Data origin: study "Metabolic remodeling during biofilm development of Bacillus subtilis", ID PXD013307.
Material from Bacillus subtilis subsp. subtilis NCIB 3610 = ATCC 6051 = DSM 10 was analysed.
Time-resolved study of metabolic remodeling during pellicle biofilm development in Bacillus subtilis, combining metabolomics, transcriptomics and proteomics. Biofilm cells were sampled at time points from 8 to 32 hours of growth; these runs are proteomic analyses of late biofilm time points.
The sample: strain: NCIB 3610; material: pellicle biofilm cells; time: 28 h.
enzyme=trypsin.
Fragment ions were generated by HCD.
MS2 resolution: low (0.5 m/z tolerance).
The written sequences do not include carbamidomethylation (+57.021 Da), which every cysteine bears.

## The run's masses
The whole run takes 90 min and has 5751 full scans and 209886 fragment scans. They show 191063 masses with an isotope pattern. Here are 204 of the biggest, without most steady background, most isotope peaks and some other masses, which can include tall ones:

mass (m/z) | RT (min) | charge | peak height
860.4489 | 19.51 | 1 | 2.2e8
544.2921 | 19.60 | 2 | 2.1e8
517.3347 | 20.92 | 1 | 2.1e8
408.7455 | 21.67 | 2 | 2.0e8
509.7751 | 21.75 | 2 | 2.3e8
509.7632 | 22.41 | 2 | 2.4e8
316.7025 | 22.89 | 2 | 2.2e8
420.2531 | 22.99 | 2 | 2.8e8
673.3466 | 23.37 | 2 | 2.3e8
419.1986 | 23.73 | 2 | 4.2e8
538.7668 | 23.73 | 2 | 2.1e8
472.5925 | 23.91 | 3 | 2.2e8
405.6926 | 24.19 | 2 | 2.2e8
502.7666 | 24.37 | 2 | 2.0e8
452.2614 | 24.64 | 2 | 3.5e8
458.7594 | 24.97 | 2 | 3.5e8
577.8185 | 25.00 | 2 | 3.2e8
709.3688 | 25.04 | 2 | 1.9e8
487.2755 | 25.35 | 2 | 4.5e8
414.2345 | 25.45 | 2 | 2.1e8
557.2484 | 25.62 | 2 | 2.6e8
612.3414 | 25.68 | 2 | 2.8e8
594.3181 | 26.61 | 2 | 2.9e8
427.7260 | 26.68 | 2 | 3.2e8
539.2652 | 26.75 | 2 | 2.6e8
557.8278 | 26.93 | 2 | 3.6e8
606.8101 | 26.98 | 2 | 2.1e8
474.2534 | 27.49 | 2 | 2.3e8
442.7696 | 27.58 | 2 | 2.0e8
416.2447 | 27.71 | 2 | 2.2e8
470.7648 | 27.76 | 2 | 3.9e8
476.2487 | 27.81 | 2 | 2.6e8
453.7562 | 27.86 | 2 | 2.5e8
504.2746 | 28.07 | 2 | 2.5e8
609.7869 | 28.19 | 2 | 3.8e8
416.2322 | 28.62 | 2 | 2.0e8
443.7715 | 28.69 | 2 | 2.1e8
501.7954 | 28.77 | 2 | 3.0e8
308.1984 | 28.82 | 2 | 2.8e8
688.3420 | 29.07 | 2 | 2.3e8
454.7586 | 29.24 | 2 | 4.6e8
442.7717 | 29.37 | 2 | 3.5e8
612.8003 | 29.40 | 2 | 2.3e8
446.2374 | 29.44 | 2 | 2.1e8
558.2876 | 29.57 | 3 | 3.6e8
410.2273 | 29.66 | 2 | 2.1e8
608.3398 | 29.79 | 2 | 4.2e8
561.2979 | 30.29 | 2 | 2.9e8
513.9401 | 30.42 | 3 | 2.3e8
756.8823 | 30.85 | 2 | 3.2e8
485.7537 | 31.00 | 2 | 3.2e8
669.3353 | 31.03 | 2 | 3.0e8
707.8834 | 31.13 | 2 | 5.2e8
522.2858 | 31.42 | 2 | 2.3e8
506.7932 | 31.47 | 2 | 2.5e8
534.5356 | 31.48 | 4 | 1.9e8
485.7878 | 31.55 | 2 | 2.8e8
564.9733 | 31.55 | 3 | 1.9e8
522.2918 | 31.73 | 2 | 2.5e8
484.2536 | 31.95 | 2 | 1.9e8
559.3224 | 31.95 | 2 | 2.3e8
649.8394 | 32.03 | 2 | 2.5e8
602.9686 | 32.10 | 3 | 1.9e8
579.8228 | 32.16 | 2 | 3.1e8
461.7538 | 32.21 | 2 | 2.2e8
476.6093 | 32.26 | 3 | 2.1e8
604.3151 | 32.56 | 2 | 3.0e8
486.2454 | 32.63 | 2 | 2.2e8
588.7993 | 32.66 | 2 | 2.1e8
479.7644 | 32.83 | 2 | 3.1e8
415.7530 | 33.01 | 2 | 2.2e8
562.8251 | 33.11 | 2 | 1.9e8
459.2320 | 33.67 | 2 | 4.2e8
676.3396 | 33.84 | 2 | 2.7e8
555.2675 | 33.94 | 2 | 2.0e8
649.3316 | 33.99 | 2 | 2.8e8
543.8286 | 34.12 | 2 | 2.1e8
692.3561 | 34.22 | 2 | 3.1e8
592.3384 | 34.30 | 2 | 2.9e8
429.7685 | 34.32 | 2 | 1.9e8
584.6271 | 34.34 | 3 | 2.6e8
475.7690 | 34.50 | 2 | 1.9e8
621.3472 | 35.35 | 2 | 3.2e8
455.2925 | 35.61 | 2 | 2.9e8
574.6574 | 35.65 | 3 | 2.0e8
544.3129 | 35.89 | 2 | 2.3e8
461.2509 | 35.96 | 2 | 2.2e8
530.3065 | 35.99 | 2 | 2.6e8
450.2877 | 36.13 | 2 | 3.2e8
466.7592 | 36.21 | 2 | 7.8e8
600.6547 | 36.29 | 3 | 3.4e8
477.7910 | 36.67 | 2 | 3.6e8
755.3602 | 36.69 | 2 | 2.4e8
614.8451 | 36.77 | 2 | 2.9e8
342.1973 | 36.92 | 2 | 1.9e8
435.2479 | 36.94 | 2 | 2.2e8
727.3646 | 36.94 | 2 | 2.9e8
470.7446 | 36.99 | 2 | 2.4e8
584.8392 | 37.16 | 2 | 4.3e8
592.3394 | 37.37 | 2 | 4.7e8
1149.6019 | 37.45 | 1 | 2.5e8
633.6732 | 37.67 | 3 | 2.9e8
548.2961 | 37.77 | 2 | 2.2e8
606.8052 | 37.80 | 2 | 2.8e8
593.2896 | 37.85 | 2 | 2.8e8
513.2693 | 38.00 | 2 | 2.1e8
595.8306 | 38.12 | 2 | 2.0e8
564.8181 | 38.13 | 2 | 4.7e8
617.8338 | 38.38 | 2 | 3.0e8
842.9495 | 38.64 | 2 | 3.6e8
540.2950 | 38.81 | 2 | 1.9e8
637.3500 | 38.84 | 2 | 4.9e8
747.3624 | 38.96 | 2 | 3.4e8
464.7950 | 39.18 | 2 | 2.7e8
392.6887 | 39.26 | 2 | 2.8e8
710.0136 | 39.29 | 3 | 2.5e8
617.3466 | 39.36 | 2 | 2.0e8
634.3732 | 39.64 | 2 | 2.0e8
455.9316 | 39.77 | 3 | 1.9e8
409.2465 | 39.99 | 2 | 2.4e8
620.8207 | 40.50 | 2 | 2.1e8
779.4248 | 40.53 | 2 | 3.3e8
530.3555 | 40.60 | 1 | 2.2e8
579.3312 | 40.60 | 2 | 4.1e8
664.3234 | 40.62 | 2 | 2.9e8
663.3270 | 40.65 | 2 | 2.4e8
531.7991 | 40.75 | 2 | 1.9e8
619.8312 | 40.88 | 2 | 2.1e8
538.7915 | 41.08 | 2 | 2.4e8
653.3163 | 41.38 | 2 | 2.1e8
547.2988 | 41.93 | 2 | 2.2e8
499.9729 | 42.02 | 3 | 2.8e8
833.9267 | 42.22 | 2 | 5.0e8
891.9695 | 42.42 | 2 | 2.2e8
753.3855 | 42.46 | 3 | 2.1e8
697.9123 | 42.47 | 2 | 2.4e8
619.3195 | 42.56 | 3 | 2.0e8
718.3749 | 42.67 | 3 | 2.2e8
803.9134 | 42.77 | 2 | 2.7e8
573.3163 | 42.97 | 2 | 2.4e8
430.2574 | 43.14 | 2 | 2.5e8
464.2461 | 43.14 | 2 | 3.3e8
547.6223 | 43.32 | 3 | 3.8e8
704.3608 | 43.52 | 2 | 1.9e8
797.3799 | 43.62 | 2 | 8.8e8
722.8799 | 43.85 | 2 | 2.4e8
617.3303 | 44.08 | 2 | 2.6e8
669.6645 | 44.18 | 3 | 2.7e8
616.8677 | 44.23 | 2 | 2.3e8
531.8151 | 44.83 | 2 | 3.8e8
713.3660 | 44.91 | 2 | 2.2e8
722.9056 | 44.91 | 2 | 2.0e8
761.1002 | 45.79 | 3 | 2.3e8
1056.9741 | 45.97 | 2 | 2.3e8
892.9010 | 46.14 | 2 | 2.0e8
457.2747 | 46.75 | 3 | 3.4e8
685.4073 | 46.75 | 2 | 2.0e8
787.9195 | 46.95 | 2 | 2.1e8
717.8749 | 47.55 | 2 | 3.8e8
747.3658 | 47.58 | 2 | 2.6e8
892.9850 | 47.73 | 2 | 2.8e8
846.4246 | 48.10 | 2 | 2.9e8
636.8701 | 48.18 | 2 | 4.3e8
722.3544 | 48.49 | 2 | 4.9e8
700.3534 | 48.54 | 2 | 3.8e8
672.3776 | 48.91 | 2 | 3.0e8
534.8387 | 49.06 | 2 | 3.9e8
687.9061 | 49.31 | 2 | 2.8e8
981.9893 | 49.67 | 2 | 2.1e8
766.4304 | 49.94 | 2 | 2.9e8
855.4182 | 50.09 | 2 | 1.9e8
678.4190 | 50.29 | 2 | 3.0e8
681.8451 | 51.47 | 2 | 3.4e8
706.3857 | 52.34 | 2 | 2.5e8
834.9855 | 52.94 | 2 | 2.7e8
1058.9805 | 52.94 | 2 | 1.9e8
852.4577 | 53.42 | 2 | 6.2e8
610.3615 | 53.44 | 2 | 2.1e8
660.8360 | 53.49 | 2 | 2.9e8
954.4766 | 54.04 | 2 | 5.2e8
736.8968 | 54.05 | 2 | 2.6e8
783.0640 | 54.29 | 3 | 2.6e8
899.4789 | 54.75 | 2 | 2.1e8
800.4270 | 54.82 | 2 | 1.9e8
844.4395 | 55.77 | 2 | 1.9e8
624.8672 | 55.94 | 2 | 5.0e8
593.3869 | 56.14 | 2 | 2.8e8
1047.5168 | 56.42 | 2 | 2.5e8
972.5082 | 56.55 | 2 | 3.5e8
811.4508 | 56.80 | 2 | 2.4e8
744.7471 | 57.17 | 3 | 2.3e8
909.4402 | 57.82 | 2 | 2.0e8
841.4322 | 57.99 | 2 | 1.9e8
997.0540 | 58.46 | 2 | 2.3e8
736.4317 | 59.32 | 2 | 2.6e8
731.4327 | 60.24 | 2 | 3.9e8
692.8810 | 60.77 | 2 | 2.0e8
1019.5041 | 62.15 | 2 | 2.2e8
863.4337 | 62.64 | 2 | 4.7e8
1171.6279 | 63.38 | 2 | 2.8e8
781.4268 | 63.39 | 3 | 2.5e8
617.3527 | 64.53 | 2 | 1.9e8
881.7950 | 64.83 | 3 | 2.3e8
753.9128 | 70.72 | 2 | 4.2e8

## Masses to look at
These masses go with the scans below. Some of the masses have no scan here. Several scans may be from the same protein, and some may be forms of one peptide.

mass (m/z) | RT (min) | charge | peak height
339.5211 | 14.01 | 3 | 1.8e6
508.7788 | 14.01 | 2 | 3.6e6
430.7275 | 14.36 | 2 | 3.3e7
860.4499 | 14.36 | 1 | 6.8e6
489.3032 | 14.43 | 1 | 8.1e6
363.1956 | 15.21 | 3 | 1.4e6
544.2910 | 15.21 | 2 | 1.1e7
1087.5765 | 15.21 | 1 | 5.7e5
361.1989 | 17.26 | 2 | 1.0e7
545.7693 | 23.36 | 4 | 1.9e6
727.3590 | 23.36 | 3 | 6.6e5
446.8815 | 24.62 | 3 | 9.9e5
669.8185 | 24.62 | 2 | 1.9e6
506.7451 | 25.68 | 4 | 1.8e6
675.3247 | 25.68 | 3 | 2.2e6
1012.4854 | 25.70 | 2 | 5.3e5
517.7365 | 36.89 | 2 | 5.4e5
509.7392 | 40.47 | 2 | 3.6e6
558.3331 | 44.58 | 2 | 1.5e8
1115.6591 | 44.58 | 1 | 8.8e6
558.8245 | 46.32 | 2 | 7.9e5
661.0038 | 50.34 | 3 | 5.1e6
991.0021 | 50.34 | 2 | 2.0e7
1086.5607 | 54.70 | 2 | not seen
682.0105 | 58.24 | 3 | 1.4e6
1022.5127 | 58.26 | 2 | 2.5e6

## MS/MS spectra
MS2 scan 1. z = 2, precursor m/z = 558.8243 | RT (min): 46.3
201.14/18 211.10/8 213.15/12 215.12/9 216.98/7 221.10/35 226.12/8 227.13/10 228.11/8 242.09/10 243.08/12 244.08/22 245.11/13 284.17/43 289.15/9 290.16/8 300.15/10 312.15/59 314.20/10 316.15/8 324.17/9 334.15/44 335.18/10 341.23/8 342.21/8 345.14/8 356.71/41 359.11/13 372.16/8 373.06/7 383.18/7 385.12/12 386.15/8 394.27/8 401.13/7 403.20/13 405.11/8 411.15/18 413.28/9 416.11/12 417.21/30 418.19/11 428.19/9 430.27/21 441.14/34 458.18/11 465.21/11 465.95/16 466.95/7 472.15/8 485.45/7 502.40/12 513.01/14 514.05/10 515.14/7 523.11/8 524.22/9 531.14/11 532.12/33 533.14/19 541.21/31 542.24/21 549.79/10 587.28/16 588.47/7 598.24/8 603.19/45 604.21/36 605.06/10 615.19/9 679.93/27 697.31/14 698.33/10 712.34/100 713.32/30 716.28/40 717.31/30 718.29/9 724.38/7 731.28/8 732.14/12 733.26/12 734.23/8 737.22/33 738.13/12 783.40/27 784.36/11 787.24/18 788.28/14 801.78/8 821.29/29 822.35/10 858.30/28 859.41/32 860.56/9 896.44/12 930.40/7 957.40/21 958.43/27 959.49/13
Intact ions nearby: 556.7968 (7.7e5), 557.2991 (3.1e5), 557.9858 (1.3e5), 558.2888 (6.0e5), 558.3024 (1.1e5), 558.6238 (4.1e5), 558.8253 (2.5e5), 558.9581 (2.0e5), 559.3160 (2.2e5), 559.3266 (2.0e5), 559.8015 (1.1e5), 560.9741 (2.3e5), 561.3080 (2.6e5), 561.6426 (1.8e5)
Assignment: GYLAPLVLN(+0.98)R, probability 95%
From: Fructosamine deglycase FrlB (frlB, O32157)
Assignments:
b2: 221.10
b3-H2O: 316.15
b3: 334.15
y6++: 356.71
y3-H2O: 385.12
y3: 403.20
b4: 405.11
y4 or b5: 502.40
parent-H2O++: 549.79
y5 or b6: 615.19
y6: 712.34
y6 isotope: 713.32
y7: 783.40
y7 isotope: 784.36
y8: 896.44

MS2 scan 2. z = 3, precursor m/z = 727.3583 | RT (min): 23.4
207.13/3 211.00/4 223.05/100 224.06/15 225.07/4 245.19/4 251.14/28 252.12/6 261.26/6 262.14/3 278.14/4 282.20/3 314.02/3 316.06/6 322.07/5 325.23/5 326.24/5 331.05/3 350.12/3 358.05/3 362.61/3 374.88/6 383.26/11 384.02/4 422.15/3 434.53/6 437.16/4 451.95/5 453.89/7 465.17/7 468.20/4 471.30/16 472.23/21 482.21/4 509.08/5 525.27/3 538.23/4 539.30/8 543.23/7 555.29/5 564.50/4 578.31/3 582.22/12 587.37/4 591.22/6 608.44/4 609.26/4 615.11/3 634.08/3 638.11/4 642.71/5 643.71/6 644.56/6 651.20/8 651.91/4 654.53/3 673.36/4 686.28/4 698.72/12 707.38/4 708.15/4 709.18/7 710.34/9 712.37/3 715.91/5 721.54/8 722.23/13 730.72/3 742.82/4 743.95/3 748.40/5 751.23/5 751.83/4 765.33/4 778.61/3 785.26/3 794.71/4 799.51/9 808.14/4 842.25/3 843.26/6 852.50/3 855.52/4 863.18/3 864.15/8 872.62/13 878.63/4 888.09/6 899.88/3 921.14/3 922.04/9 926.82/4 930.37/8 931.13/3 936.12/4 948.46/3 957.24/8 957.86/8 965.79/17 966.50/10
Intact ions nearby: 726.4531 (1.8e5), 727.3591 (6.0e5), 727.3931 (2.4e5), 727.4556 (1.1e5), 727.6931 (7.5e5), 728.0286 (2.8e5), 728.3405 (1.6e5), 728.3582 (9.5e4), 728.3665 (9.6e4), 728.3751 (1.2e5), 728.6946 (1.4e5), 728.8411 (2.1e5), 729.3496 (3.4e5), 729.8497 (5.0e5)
Assignment: SYADELAEERNHPLSHRR, probability 99%
From: Fructosamine deglycase FrlB (frlB, O32157)
Assignments:
a2: 223.05
b2: 251.14
b3: 322.07
y6++: 383.26
b4: 437.16
y3: 468.20
y4: 555.29
y14+++: 582.22
y17+++: 698.72
y14++: 872.62
y16++: 965.79

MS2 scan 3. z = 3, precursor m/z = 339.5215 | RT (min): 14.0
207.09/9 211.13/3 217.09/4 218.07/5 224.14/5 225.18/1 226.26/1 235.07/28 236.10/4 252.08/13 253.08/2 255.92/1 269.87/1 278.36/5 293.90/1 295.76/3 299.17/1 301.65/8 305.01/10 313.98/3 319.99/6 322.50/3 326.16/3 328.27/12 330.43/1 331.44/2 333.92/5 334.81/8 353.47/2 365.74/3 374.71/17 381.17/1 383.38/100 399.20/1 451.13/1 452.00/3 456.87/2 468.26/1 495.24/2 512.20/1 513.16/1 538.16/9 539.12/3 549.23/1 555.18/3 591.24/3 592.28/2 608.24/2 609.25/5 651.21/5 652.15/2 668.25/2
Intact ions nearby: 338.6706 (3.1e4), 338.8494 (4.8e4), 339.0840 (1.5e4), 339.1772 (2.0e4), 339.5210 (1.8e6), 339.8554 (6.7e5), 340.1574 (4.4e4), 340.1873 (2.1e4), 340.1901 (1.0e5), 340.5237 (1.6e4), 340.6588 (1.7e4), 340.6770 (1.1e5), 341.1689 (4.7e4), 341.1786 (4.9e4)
Assignment: NHPLSHRR, probability 99%
From: Fructosamine deglycase FrlB (frlB, O32157)
Assignments:
a2: 224.14
b2-NH3 or y3++: 235.07
b2: 252.08
y4++: 278.36
y6-NH3++ or y6-H2O++: 374.71
y6++: 383.38
y7++: 452.00
y4: 555.18

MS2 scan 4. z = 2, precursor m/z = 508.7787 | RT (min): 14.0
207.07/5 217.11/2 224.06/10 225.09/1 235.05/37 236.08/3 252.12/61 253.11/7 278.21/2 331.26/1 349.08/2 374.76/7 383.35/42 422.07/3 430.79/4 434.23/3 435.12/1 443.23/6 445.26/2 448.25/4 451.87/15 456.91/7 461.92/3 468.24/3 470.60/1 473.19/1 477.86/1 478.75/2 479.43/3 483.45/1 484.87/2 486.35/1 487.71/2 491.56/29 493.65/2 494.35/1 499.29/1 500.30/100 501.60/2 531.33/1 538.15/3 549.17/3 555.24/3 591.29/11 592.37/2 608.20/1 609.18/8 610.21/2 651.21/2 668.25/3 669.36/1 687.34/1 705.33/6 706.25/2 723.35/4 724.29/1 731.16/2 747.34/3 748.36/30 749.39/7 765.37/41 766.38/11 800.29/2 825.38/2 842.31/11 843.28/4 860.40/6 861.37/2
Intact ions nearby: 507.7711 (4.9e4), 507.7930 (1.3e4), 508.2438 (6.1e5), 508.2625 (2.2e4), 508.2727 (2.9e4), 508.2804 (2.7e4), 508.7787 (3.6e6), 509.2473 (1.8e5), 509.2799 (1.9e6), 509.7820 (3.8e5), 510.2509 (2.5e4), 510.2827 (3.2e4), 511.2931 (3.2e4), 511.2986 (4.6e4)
Same neutral mass as scan 3, in a different charge state and at about the same time. Shared peaks include scan 3's b2, y4, y6++ and y7++.
Assignment: NHPLSHRR, probability 99%
From: Fructosamine deglycase FrlB (frlB, O32157)
Assignments:
a2: 224.06
b2-NH3: 235.05
b2: 252.12
b3: 349.08
y6++: 383.35
a4: 434.23
y7++: 451.87
y3: 468.24
y4-NH3: 538.15
b5: 549.17
y4: 555.24
y5-NH3: 651.21
y6-H2O: 747.34
y6-NH3: 748.36
y6-NH3 isotope: 749.39
y6: 765.37
y6 isotope: 766.38
b7: 842.31
b7 isotope: 843.28

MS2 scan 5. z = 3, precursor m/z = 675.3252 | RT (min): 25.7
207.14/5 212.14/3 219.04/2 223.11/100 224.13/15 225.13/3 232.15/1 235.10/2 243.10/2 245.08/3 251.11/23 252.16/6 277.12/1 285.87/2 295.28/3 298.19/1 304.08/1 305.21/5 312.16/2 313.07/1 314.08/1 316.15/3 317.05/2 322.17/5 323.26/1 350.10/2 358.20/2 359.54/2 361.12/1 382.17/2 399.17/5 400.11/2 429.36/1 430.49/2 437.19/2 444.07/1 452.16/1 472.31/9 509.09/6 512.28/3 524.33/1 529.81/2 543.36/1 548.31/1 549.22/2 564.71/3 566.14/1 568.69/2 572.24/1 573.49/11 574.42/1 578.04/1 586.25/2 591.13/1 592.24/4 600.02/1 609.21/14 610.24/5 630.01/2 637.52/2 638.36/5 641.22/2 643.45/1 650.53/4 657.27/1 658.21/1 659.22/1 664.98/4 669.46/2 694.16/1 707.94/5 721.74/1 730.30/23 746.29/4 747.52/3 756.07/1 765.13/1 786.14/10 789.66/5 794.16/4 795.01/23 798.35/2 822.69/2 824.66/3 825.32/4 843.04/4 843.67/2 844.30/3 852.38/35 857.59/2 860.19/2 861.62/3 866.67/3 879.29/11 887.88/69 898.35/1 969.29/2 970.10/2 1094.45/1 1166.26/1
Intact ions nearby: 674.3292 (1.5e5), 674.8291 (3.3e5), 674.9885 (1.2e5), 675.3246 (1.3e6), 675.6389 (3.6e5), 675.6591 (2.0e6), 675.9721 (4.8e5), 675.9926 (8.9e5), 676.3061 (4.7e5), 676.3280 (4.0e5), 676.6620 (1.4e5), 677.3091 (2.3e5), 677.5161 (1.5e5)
Relative to scan 2, the neutral mass is about 156.10 Da lighter. Recurring here: scan 2's b2 and b3. Shifted by that mass, divided by the ion's charge: scan 2's y3 to 312.16 (y2 here), y4 to 399.17 (y3 here), y16++ to 887.88 (y15++ here).
Assignment: SYADELAEERNHPLSHR, probability 99%
From: Fructosamine deglycase FrlB (frlB, O32157)
Assignments:
a2: 223.11
b2: 251.11
y2: 312.16
b3: 322.17
y3: 399.17
y3 isotope: 400.11
y4: 512.28
y9++: 573.49
y5: 609.21
y5 isotope: 610.24
y12++: 730.30
y6: 746.29
y14++: 852.38
b8: 879.29
y15++: 887.88

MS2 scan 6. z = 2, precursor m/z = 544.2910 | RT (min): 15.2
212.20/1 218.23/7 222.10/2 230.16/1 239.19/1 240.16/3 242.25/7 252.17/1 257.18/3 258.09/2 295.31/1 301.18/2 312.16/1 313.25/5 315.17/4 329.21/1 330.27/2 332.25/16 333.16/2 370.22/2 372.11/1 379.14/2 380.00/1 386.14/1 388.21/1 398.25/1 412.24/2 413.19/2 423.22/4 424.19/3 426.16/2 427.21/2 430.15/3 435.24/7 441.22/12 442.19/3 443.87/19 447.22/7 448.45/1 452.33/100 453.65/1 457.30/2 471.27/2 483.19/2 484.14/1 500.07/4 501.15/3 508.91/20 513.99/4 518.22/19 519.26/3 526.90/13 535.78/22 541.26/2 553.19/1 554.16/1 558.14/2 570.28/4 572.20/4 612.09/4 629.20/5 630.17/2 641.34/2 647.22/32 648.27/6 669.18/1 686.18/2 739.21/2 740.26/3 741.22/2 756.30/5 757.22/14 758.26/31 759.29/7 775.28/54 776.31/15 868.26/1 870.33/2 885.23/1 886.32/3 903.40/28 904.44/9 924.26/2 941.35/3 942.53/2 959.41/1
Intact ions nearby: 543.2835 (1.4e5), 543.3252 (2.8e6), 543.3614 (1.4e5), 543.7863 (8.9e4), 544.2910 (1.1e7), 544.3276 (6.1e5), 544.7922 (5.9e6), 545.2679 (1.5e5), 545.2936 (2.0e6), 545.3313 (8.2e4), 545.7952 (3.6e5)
Assignment: ALKQEADNAK, probability 99%
From: Fructosamine deglycase FrlB (frlB, O32157)
Assignments:
y2: 218.23
b3: 313.25
y3: 332.25
b4-H2O: 423.22
y4-NH3: 430.15
b4: 441.22
b4 isotope: 442.19
y4: 447.22
y8++: 452.33
y9++: 508.91
y5: 518.22
y5 isotope: 519.26
b5: 570.28
y6-H2O: 629.20
y6-H2O isotope: 630.17
y6: 647.22
y6 isotope: 648.27
b7: 756.30
y7-H2O: 757.22
y7-NH3: 758.26
y7-NH3 isotope: 759.29
y7: 775.28
y7 isotope: 776.31
b8: 870.33
y8-NH3: 886.32
y8: 903.40
y8 isotope: 904.44
b9: 941.35
b9 isotope: 942.53

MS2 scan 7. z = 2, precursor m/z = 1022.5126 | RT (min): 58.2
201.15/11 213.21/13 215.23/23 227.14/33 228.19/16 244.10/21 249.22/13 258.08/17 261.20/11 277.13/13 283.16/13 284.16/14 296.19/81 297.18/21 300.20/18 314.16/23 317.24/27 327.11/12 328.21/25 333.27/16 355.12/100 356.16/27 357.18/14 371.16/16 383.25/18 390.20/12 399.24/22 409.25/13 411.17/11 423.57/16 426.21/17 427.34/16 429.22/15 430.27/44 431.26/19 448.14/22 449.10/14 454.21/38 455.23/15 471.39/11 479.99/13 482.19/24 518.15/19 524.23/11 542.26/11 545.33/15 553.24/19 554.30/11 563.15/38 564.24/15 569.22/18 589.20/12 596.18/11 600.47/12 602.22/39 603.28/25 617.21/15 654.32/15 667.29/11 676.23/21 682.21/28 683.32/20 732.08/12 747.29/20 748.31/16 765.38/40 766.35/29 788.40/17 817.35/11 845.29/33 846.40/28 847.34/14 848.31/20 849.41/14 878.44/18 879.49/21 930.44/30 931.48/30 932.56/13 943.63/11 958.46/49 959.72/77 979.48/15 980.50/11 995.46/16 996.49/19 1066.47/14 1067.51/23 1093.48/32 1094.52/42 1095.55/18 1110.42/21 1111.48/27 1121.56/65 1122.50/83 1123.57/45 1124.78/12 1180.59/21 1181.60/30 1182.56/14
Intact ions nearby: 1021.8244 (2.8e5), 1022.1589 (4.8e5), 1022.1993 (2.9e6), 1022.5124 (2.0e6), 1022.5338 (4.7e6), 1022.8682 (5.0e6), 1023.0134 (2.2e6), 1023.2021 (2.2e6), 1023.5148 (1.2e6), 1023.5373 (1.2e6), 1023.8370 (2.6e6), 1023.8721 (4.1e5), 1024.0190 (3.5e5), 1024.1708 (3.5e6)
Assignment: LTVLDAASYDFTAIDDSVK, probability 99%
From: Fructosamine deglycase FrlB (frlB, O32157)
Assignments:
b2: 215.23
b3-H2O: 296.19
b3: 314.16
y3: 333.27
a4: 399.24
b4-H2O: 409.25
y4: 448.14
b5-H2O: 524.23
b5: 542.26
y5: 563.15
y5 isotope: 564.24
y6: 676.23
y7: 747.29
y8: 848.31
y9: 995.46
y10: 1110.42

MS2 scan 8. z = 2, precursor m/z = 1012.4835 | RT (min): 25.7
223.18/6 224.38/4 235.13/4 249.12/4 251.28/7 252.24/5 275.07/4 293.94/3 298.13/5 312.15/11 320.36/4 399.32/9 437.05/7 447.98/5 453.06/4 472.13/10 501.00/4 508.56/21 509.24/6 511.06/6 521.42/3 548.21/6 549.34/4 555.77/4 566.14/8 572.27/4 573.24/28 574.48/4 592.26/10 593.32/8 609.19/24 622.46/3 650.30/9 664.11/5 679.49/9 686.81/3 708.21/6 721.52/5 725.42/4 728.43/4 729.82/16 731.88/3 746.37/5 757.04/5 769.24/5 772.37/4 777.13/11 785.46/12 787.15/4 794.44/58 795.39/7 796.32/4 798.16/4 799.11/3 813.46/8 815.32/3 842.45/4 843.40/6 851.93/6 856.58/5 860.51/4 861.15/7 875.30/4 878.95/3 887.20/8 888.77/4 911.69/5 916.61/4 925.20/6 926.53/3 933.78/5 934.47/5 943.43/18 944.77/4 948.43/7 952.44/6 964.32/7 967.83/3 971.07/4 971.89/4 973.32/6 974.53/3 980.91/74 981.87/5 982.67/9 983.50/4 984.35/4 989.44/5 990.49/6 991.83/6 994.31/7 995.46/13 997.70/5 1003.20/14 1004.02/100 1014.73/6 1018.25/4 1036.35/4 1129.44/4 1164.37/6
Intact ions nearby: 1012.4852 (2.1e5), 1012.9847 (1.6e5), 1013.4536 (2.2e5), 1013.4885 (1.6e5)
The same neutral mass as scan 5, in a different charge state and at about the same time. Shared peaks include scan 5's y2, y3, y5, y6, y9++ and y12++.
Assignment: SYADELAEERNHPLSHR, probability 99%
From: Fructosamine deglycase FrlB (frlB, O32157)
Assignments:
a2: 223.18
y2: 312.15
y3: 399.32
b4: 437.05
b5-H2O: 548.21
b5: 566.14
y9++: 573.24
y5-NH3: 592.26
y5: 609.19
b6: 679.49
y12++: 729.82
y6: 746.37
y13-H2O++: 785.46
y13++: 794.44
b14++: 813.46
y7-H2O: 842.45
y7: 860.51
b10: 1164.37

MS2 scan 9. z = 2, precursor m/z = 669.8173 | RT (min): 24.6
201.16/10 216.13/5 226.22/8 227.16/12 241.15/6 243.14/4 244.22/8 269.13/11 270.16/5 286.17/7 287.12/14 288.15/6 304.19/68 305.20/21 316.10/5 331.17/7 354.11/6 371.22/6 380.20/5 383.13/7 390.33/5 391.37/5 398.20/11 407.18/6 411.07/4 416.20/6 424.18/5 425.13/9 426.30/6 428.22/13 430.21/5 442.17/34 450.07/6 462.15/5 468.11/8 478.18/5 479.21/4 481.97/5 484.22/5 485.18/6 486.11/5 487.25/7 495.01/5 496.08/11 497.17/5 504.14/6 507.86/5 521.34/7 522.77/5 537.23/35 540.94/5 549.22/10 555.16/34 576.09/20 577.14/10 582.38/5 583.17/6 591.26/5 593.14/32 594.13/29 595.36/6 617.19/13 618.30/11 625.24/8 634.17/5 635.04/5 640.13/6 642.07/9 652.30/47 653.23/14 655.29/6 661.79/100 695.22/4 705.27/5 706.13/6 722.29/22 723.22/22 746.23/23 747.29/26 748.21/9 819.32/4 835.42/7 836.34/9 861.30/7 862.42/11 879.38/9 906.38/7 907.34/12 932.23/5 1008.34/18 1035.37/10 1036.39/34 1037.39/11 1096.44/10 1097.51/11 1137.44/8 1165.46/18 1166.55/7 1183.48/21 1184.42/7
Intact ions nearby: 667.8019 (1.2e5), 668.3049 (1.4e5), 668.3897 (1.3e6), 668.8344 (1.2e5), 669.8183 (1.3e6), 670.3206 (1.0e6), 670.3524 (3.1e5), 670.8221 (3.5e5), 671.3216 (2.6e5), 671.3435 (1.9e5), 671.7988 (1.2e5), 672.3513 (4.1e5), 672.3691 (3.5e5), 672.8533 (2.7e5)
Assignment: RSYADELAEER, probability 99%
From: Fructosamine deglycase FrlB (frlB, O32157)
Assignments:
a2: 216.13
y2-NH3: 287.12
y2: 304.19
b3: 407.18
a4: 450.07
b4: 478.18
y4: 504.14
b5-NH3: 576.09
b5-NH3 isotope: 577.14
b5: 593.14
y5: 617.19
parent-NH3++: 661.79
b6-NH3: 705.27
b6: 722.29
y6: 746.23
b7: 835.42
y7: 861.30
b8: 906.38
y8: 932.23
b9: 1035.37
y10-NH3: 1165.46
y10-NH3 isotope: 1166.55

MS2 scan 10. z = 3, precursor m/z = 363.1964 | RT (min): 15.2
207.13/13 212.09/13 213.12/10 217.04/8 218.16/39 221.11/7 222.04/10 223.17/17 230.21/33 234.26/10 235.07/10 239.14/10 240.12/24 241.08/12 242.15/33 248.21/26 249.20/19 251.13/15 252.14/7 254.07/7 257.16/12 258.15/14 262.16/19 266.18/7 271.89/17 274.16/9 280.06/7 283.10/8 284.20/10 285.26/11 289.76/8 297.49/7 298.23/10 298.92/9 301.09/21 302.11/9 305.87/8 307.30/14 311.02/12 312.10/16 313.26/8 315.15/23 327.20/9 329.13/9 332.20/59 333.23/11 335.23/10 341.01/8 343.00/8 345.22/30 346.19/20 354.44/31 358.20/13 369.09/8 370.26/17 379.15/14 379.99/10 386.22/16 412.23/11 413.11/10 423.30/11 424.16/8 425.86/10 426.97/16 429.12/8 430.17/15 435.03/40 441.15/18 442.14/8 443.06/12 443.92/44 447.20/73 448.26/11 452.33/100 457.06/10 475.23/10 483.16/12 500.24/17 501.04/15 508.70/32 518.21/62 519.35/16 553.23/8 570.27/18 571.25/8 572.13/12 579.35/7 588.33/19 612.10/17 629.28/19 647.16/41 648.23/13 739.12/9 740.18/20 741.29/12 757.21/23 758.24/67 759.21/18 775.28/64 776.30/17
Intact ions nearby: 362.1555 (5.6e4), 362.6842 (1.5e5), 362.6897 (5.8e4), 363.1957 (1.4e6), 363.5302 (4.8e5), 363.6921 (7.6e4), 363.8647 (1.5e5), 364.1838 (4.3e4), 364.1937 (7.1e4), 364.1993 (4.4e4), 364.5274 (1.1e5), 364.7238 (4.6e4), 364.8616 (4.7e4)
Same neutral mass as scan 6, at another charge and at about the same time. Shared peaks include scan 6's y2, y3, y4, y5, y6, y7, y8++ and y9++.
Assignment: ALKQEADNAK, probability 99%
From: Fructosamine deglycase FrlB (frlB, O32157)
Assignments:
y2: 218.16
b4++: 221.11
y3-NH3 or y6-H2O++: 315.15
y3: 332.20
y4-NH3: 430.17
y4: 447.20
y4 isotope: 448.26
y8++: 452.33
y9++: 508.70
y5: 518.21
y5 isotope: 519.35
b5: 570.27
b5 isotope: 571.25
y6: 647.16
y6 isotope: 648.23
y7: 775.28
y7 isotope: 776.30

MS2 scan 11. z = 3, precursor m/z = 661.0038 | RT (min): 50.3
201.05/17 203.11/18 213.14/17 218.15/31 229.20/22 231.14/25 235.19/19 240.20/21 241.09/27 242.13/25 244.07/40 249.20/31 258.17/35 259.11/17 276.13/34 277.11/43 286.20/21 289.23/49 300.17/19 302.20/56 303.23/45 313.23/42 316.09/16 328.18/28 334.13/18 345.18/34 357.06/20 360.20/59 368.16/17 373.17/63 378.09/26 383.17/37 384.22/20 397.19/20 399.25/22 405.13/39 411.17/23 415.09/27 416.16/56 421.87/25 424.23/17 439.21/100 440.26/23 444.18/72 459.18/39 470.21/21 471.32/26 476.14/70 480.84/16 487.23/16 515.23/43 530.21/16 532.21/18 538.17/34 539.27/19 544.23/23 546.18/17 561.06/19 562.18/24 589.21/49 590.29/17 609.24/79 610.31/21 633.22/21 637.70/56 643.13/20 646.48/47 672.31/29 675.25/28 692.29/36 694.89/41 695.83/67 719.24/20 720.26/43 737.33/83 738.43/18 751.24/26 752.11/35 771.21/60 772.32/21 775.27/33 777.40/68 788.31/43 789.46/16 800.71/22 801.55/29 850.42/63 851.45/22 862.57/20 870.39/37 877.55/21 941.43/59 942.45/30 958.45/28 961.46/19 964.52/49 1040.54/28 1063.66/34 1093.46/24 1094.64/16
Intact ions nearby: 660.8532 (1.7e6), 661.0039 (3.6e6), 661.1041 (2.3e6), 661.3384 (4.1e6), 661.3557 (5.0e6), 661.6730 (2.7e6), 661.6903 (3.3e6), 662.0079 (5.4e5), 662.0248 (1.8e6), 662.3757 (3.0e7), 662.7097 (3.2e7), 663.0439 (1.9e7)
Assignment: FEQAIEGLDQLQAVYEK, probability 99%
From: Fructosamine deglycase FrlB (frlB, O32157)
Assignments:
y2: 276.13
b2: 277.11
b3: 405.13
y3: 439.21
y3 isotope: 440.26
b4: 476.14
y4: 538.17
b5: 589.21
b5 isotope: 590.29
y5: 609.24
y5 isotope: 610.31
y6: 737.33
y6 isotope: 738.43
b7: 775.27
y7: 850.42
y7 isotope: 851.45
y8-NH3: 961.46
y9: 1093.46
y9 isotope: 1094.64

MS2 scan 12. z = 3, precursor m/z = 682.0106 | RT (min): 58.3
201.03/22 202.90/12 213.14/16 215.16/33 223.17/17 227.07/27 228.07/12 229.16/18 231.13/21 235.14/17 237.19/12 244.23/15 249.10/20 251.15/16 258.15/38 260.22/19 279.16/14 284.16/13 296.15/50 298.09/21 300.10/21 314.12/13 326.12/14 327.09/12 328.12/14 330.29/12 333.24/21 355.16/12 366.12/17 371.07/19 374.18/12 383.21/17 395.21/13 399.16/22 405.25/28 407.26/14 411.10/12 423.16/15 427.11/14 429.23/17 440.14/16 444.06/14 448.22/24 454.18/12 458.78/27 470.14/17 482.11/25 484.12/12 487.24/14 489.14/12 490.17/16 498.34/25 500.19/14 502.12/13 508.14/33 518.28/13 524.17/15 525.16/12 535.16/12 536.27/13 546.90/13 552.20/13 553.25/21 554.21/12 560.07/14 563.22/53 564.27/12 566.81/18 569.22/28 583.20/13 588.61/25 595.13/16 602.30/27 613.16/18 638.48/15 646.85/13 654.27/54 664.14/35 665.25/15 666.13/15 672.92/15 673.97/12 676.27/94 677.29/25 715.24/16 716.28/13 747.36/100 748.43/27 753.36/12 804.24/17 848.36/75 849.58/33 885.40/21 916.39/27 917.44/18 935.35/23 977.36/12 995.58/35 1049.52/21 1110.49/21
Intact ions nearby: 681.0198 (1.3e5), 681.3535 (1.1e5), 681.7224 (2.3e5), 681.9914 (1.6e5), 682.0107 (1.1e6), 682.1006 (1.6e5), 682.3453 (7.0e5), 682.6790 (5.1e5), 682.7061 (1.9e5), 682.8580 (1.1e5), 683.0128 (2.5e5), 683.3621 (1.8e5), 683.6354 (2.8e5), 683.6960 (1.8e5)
Same neutral mass as scan 7, at another charge and at about the same time. Shared peaks include scan 7's b3, y3, y4, y5, y7, y8, y9 and y10.
Assignment: LTVLDAASYDFTAIDDSVK, probability 99%
From: Fructosamine deglycase FrlB (frlB, O32157)
Assignments:
b2: 215.16
y2-NH3: 229.16
b3-H2O: 296.15
b3: 314.12
y3: 333.24
y4: 448.22
y9++: 498.34
y5: 563.22
y5 isotope: 564.27
y7: 747.36
y7 isotope: 748.43
b8-H2O: 753.36
y8: 848.36
y9: 995.58
b10: 1049.52
y10: 1110.49

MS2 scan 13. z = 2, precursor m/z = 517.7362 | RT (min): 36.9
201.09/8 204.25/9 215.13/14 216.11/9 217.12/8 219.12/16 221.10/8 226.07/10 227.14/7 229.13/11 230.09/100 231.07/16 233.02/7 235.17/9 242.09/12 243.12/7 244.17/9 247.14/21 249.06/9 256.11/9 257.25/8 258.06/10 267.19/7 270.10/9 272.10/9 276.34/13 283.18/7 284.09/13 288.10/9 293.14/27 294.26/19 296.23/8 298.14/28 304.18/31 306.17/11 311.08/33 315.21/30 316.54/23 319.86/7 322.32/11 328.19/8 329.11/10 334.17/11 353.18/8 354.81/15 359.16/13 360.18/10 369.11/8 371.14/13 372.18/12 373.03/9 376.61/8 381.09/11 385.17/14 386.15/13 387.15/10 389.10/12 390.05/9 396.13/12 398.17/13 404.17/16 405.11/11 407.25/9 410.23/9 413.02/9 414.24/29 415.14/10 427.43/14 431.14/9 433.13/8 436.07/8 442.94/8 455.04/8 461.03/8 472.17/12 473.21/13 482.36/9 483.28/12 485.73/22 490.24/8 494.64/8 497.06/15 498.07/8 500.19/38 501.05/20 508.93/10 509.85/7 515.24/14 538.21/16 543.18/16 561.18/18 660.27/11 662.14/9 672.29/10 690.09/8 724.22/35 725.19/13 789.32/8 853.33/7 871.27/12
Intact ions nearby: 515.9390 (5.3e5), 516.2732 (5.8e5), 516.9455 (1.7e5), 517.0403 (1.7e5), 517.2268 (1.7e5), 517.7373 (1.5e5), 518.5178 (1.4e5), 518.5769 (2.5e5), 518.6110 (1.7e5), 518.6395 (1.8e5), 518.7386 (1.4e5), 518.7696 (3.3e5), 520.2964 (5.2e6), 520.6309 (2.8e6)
Assignment: YM(+15.99)WKVEY, probability 90%
From: Fructosamine deglycase FrlB (frlB, O32157)
Assignments:
y2: 311.08
y3: 410.23
b3: 497.06
parent-H2O++: 508.93
y4: 538.21
y5 or b5: 724.22
y6: 871.27

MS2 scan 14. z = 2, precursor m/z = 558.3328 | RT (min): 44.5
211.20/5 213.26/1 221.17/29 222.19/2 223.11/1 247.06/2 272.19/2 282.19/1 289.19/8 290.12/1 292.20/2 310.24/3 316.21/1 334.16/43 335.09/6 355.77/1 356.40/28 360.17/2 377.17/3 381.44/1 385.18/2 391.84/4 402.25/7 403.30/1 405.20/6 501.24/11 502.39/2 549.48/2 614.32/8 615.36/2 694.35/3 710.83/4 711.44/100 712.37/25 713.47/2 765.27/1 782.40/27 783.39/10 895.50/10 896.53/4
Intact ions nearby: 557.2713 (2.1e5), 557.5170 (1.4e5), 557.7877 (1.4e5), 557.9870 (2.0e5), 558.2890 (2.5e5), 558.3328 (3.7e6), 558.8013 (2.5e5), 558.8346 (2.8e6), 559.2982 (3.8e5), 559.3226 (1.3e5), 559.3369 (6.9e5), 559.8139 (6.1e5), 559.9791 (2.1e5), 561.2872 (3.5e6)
Compared with scan 1, this peptide measures about 0.98 Da lighter. Recurring here: scan 1's b2, b3, b4 and y6++.
Assignment: GYLAPLVLNR, probability 99%
From: Fructosamine deglycase FrlB (frlB, O32157)
Assignments:
b2: 221.17
y2: 289.19
b3: 334.16
y6++: 356.40
a4: 377.17
y7++: 391.84
y3: 402.25
y3 isotope: 403.30
b4: 405.20
y4: 501.24
parent-H2O++: 549.48
y5: 614.32
y6-NH3: 694.35
y6: 711.44
y6 isotope: 712.37
y7: 782.40
y7 isotope: 783.39
y8: 895.50
y8 isotope: 896.53

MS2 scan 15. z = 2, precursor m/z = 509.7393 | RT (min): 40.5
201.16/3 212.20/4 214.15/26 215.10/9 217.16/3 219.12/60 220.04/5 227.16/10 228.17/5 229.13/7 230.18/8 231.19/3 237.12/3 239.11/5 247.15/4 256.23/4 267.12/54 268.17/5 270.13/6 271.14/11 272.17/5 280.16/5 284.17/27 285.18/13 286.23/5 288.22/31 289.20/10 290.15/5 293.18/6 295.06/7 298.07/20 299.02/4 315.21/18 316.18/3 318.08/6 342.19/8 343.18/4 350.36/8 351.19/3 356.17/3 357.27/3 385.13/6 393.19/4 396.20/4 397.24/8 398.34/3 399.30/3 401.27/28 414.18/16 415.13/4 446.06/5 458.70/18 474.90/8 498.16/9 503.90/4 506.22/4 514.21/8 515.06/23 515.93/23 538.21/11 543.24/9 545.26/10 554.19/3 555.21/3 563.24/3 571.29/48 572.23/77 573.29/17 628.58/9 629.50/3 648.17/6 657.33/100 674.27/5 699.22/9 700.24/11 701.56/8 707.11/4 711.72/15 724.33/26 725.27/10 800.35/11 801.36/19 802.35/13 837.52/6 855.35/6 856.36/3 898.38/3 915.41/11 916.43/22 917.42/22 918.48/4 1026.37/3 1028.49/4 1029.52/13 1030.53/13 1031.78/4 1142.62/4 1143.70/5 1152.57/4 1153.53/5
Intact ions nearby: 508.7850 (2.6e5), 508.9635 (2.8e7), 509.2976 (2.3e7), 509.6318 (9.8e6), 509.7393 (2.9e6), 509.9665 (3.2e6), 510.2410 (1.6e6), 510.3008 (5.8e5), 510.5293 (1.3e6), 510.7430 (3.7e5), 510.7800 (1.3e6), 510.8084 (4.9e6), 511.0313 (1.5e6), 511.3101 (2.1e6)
Assignment: YMWKVEY, probability 90%
From: Fructosamine deglycase FrlB (frlB, O32157)
Assignments:
a2: 267.12
y2-H2O: 293.18
b2: 295.06
y4: 538.21
y5: 724.33
y5 isotope: 725.27
y6: 855.35
y6 isotope: 856.36

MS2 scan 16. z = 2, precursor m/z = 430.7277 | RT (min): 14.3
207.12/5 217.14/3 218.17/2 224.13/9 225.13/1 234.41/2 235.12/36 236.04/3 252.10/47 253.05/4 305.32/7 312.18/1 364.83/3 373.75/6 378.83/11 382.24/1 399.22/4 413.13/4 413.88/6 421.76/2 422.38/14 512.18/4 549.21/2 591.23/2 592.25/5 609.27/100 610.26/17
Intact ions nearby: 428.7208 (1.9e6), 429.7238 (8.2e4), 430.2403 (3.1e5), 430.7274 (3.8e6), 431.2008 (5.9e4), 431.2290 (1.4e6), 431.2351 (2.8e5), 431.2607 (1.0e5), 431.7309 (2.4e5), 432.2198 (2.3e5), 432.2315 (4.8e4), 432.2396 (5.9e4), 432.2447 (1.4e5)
Compared with scan 3, the neutral mass is about 156.10 Da lighter. Shared peaks include that scan's b2. Moved by the same mass, divided by the ion's charge: scan 3's y4 to 399.22 (y3 here), y6++ to 305.32 (y5++ here), y7++ to 373.75 (y6++ here).
Assignment: NHPLSHR, probability 99%
From: Fructosamine deglycase FrlB (frlB, O32157)
Assignments:
a2: 224.13
b2-NH3: 235.12
b2: 252.10
y5++: 305.32
y6++: 373.75
y3: 399.22
parent-NH3++: 422.38
y4: 512.18
b5: 549.21
y5-NH3: 592.25
y5: 609.27
y5 isotope: 610.26

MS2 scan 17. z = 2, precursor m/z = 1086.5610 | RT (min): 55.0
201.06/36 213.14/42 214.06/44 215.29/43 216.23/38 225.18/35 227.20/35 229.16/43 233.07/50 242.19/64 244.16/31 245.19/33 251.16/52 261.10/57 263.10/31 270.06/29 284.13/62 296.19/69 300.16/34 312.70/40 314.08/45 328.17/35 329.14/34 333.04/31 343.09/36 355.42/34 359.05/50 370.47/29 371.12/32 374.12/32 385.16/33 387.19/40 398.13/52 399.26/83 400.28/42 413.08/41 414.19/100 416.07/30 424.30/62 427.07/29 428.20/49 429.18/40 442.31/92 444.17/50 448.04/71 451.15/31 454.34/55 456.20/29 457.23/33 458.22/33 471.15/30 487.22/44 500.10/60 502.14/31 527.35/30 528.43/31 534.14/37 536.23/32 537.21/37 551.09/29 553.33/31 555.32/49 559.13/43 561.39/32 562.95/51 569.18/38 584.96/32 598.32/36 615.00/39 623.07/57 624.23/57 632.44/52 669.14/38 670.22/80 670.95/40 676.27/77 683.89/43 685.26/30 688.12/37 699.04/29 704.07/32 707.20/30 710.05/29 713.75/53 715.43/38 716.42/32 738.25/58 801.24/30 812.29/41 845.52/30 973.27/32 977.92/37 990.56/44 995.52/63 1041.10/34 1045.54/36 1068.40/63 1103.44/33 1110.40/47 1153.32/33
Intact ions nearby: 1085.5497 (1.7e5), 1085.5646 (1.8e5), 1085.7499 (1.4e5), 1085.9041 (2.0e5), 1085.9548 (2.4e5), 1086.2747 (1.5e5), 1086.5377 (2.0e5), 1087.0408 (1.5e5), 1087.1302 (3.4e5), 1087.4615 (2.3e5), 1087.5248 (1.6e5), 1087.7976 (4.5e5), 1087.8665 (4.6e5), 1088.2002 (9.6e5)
Against scan 7, the neutral mass is about 128.10 Da heavier. Recurring here: that scan's y3, y4, y6, y9 and y10. Moved by the same mass: scan 7's b2 to 343.09 (b3 here), b3 to 442.31 (b4 here), b5 to 670.22 (b6 here).
Assignment: KLTVLDAASYDFTAIDDSVK, probability 99%
From: Fructosamine deglycase FrlB (frlB, O32157)
Assignments:
a2: 214.06
b2: 242.19
y3: 333.04
b3: 343.09
b4: 442.31
y4: 448.04
a5: 527.35
b5: 555.32
b6: 670.22
y6: 676.27
b8: 812.29
y9: 995.52
y10: 1110.40

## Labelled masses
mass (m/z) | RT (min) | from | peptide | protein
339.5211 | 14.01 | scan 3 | NHPLSHRR | frlB
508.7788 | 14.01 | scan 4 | NHPLSHRR | frlB
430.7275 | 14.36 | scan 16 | NHPLSHR | frlB
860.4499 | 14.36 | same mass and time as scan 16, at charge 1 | NHPLSHR | frlB
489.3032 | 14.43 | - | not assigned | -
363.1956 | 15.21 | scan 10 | ALKQEADNAK | frlB
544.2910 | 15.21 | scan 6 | ALKQEADNAK | frlB
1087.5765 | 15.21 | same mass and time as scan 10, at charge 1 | ALKQEADNAK | frlB
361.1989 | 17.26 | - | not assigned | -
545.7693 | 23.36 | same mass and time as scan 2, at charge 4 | SYADELAEERNHPLSHRR | frlB
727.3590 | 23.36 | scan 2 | SYADELAEERNHPLSHRR | frlB
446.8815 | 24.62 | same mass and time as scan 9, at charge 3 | RSYADELAEER | frlB
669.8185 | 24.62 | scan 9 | RSYADELAEER | frlB
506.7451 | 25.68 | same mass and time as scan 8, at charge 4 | SYADELAEERNHPLSHR | frlB
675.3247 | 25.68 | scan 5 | SYADELAEERNHPLSHR | frlB
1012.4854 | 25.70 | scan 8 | SYADELAEERNHPLSHR | frlB
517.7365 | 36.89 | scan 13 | YM(+15.99)WKVEY | frlB
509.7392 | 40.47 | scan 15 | YMWKVEY | frlB
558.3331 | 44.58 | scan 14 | GYLAPLVLNR | frlB
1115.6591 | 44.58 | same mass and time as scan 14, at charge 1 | GYLAPLVLNR | frlB
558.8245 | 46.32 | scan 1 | GYLAPLVLN(+0.98)R | frlB
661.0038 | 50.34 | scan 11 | FEQAIEGLDQLQAVYEK | frlB
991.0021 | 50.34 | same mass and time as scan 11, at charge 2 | FEQAIEGLDQLQAVYEK | frlB
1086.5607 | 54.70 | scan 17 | KLTVLDAASYDFTAIDDSVK | frlB
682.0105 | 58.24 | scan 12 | LTVLDAASYDFTAIDDSVK | frlB
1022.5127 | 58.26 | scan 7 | LTVLDAASYDFTAIDDSVK | frlB

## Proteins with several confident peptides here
- Scans 1, 2, 3, 4, 5, 6, 7, 8, 9, 10, 11, 12, 13, 14, 15, 16 and 17: 11 peptides of Fructosamine deglycase FrlB (frlB, O32157). These scans cover residues 157-183, 271-300 and 303-328 of its 328 residues.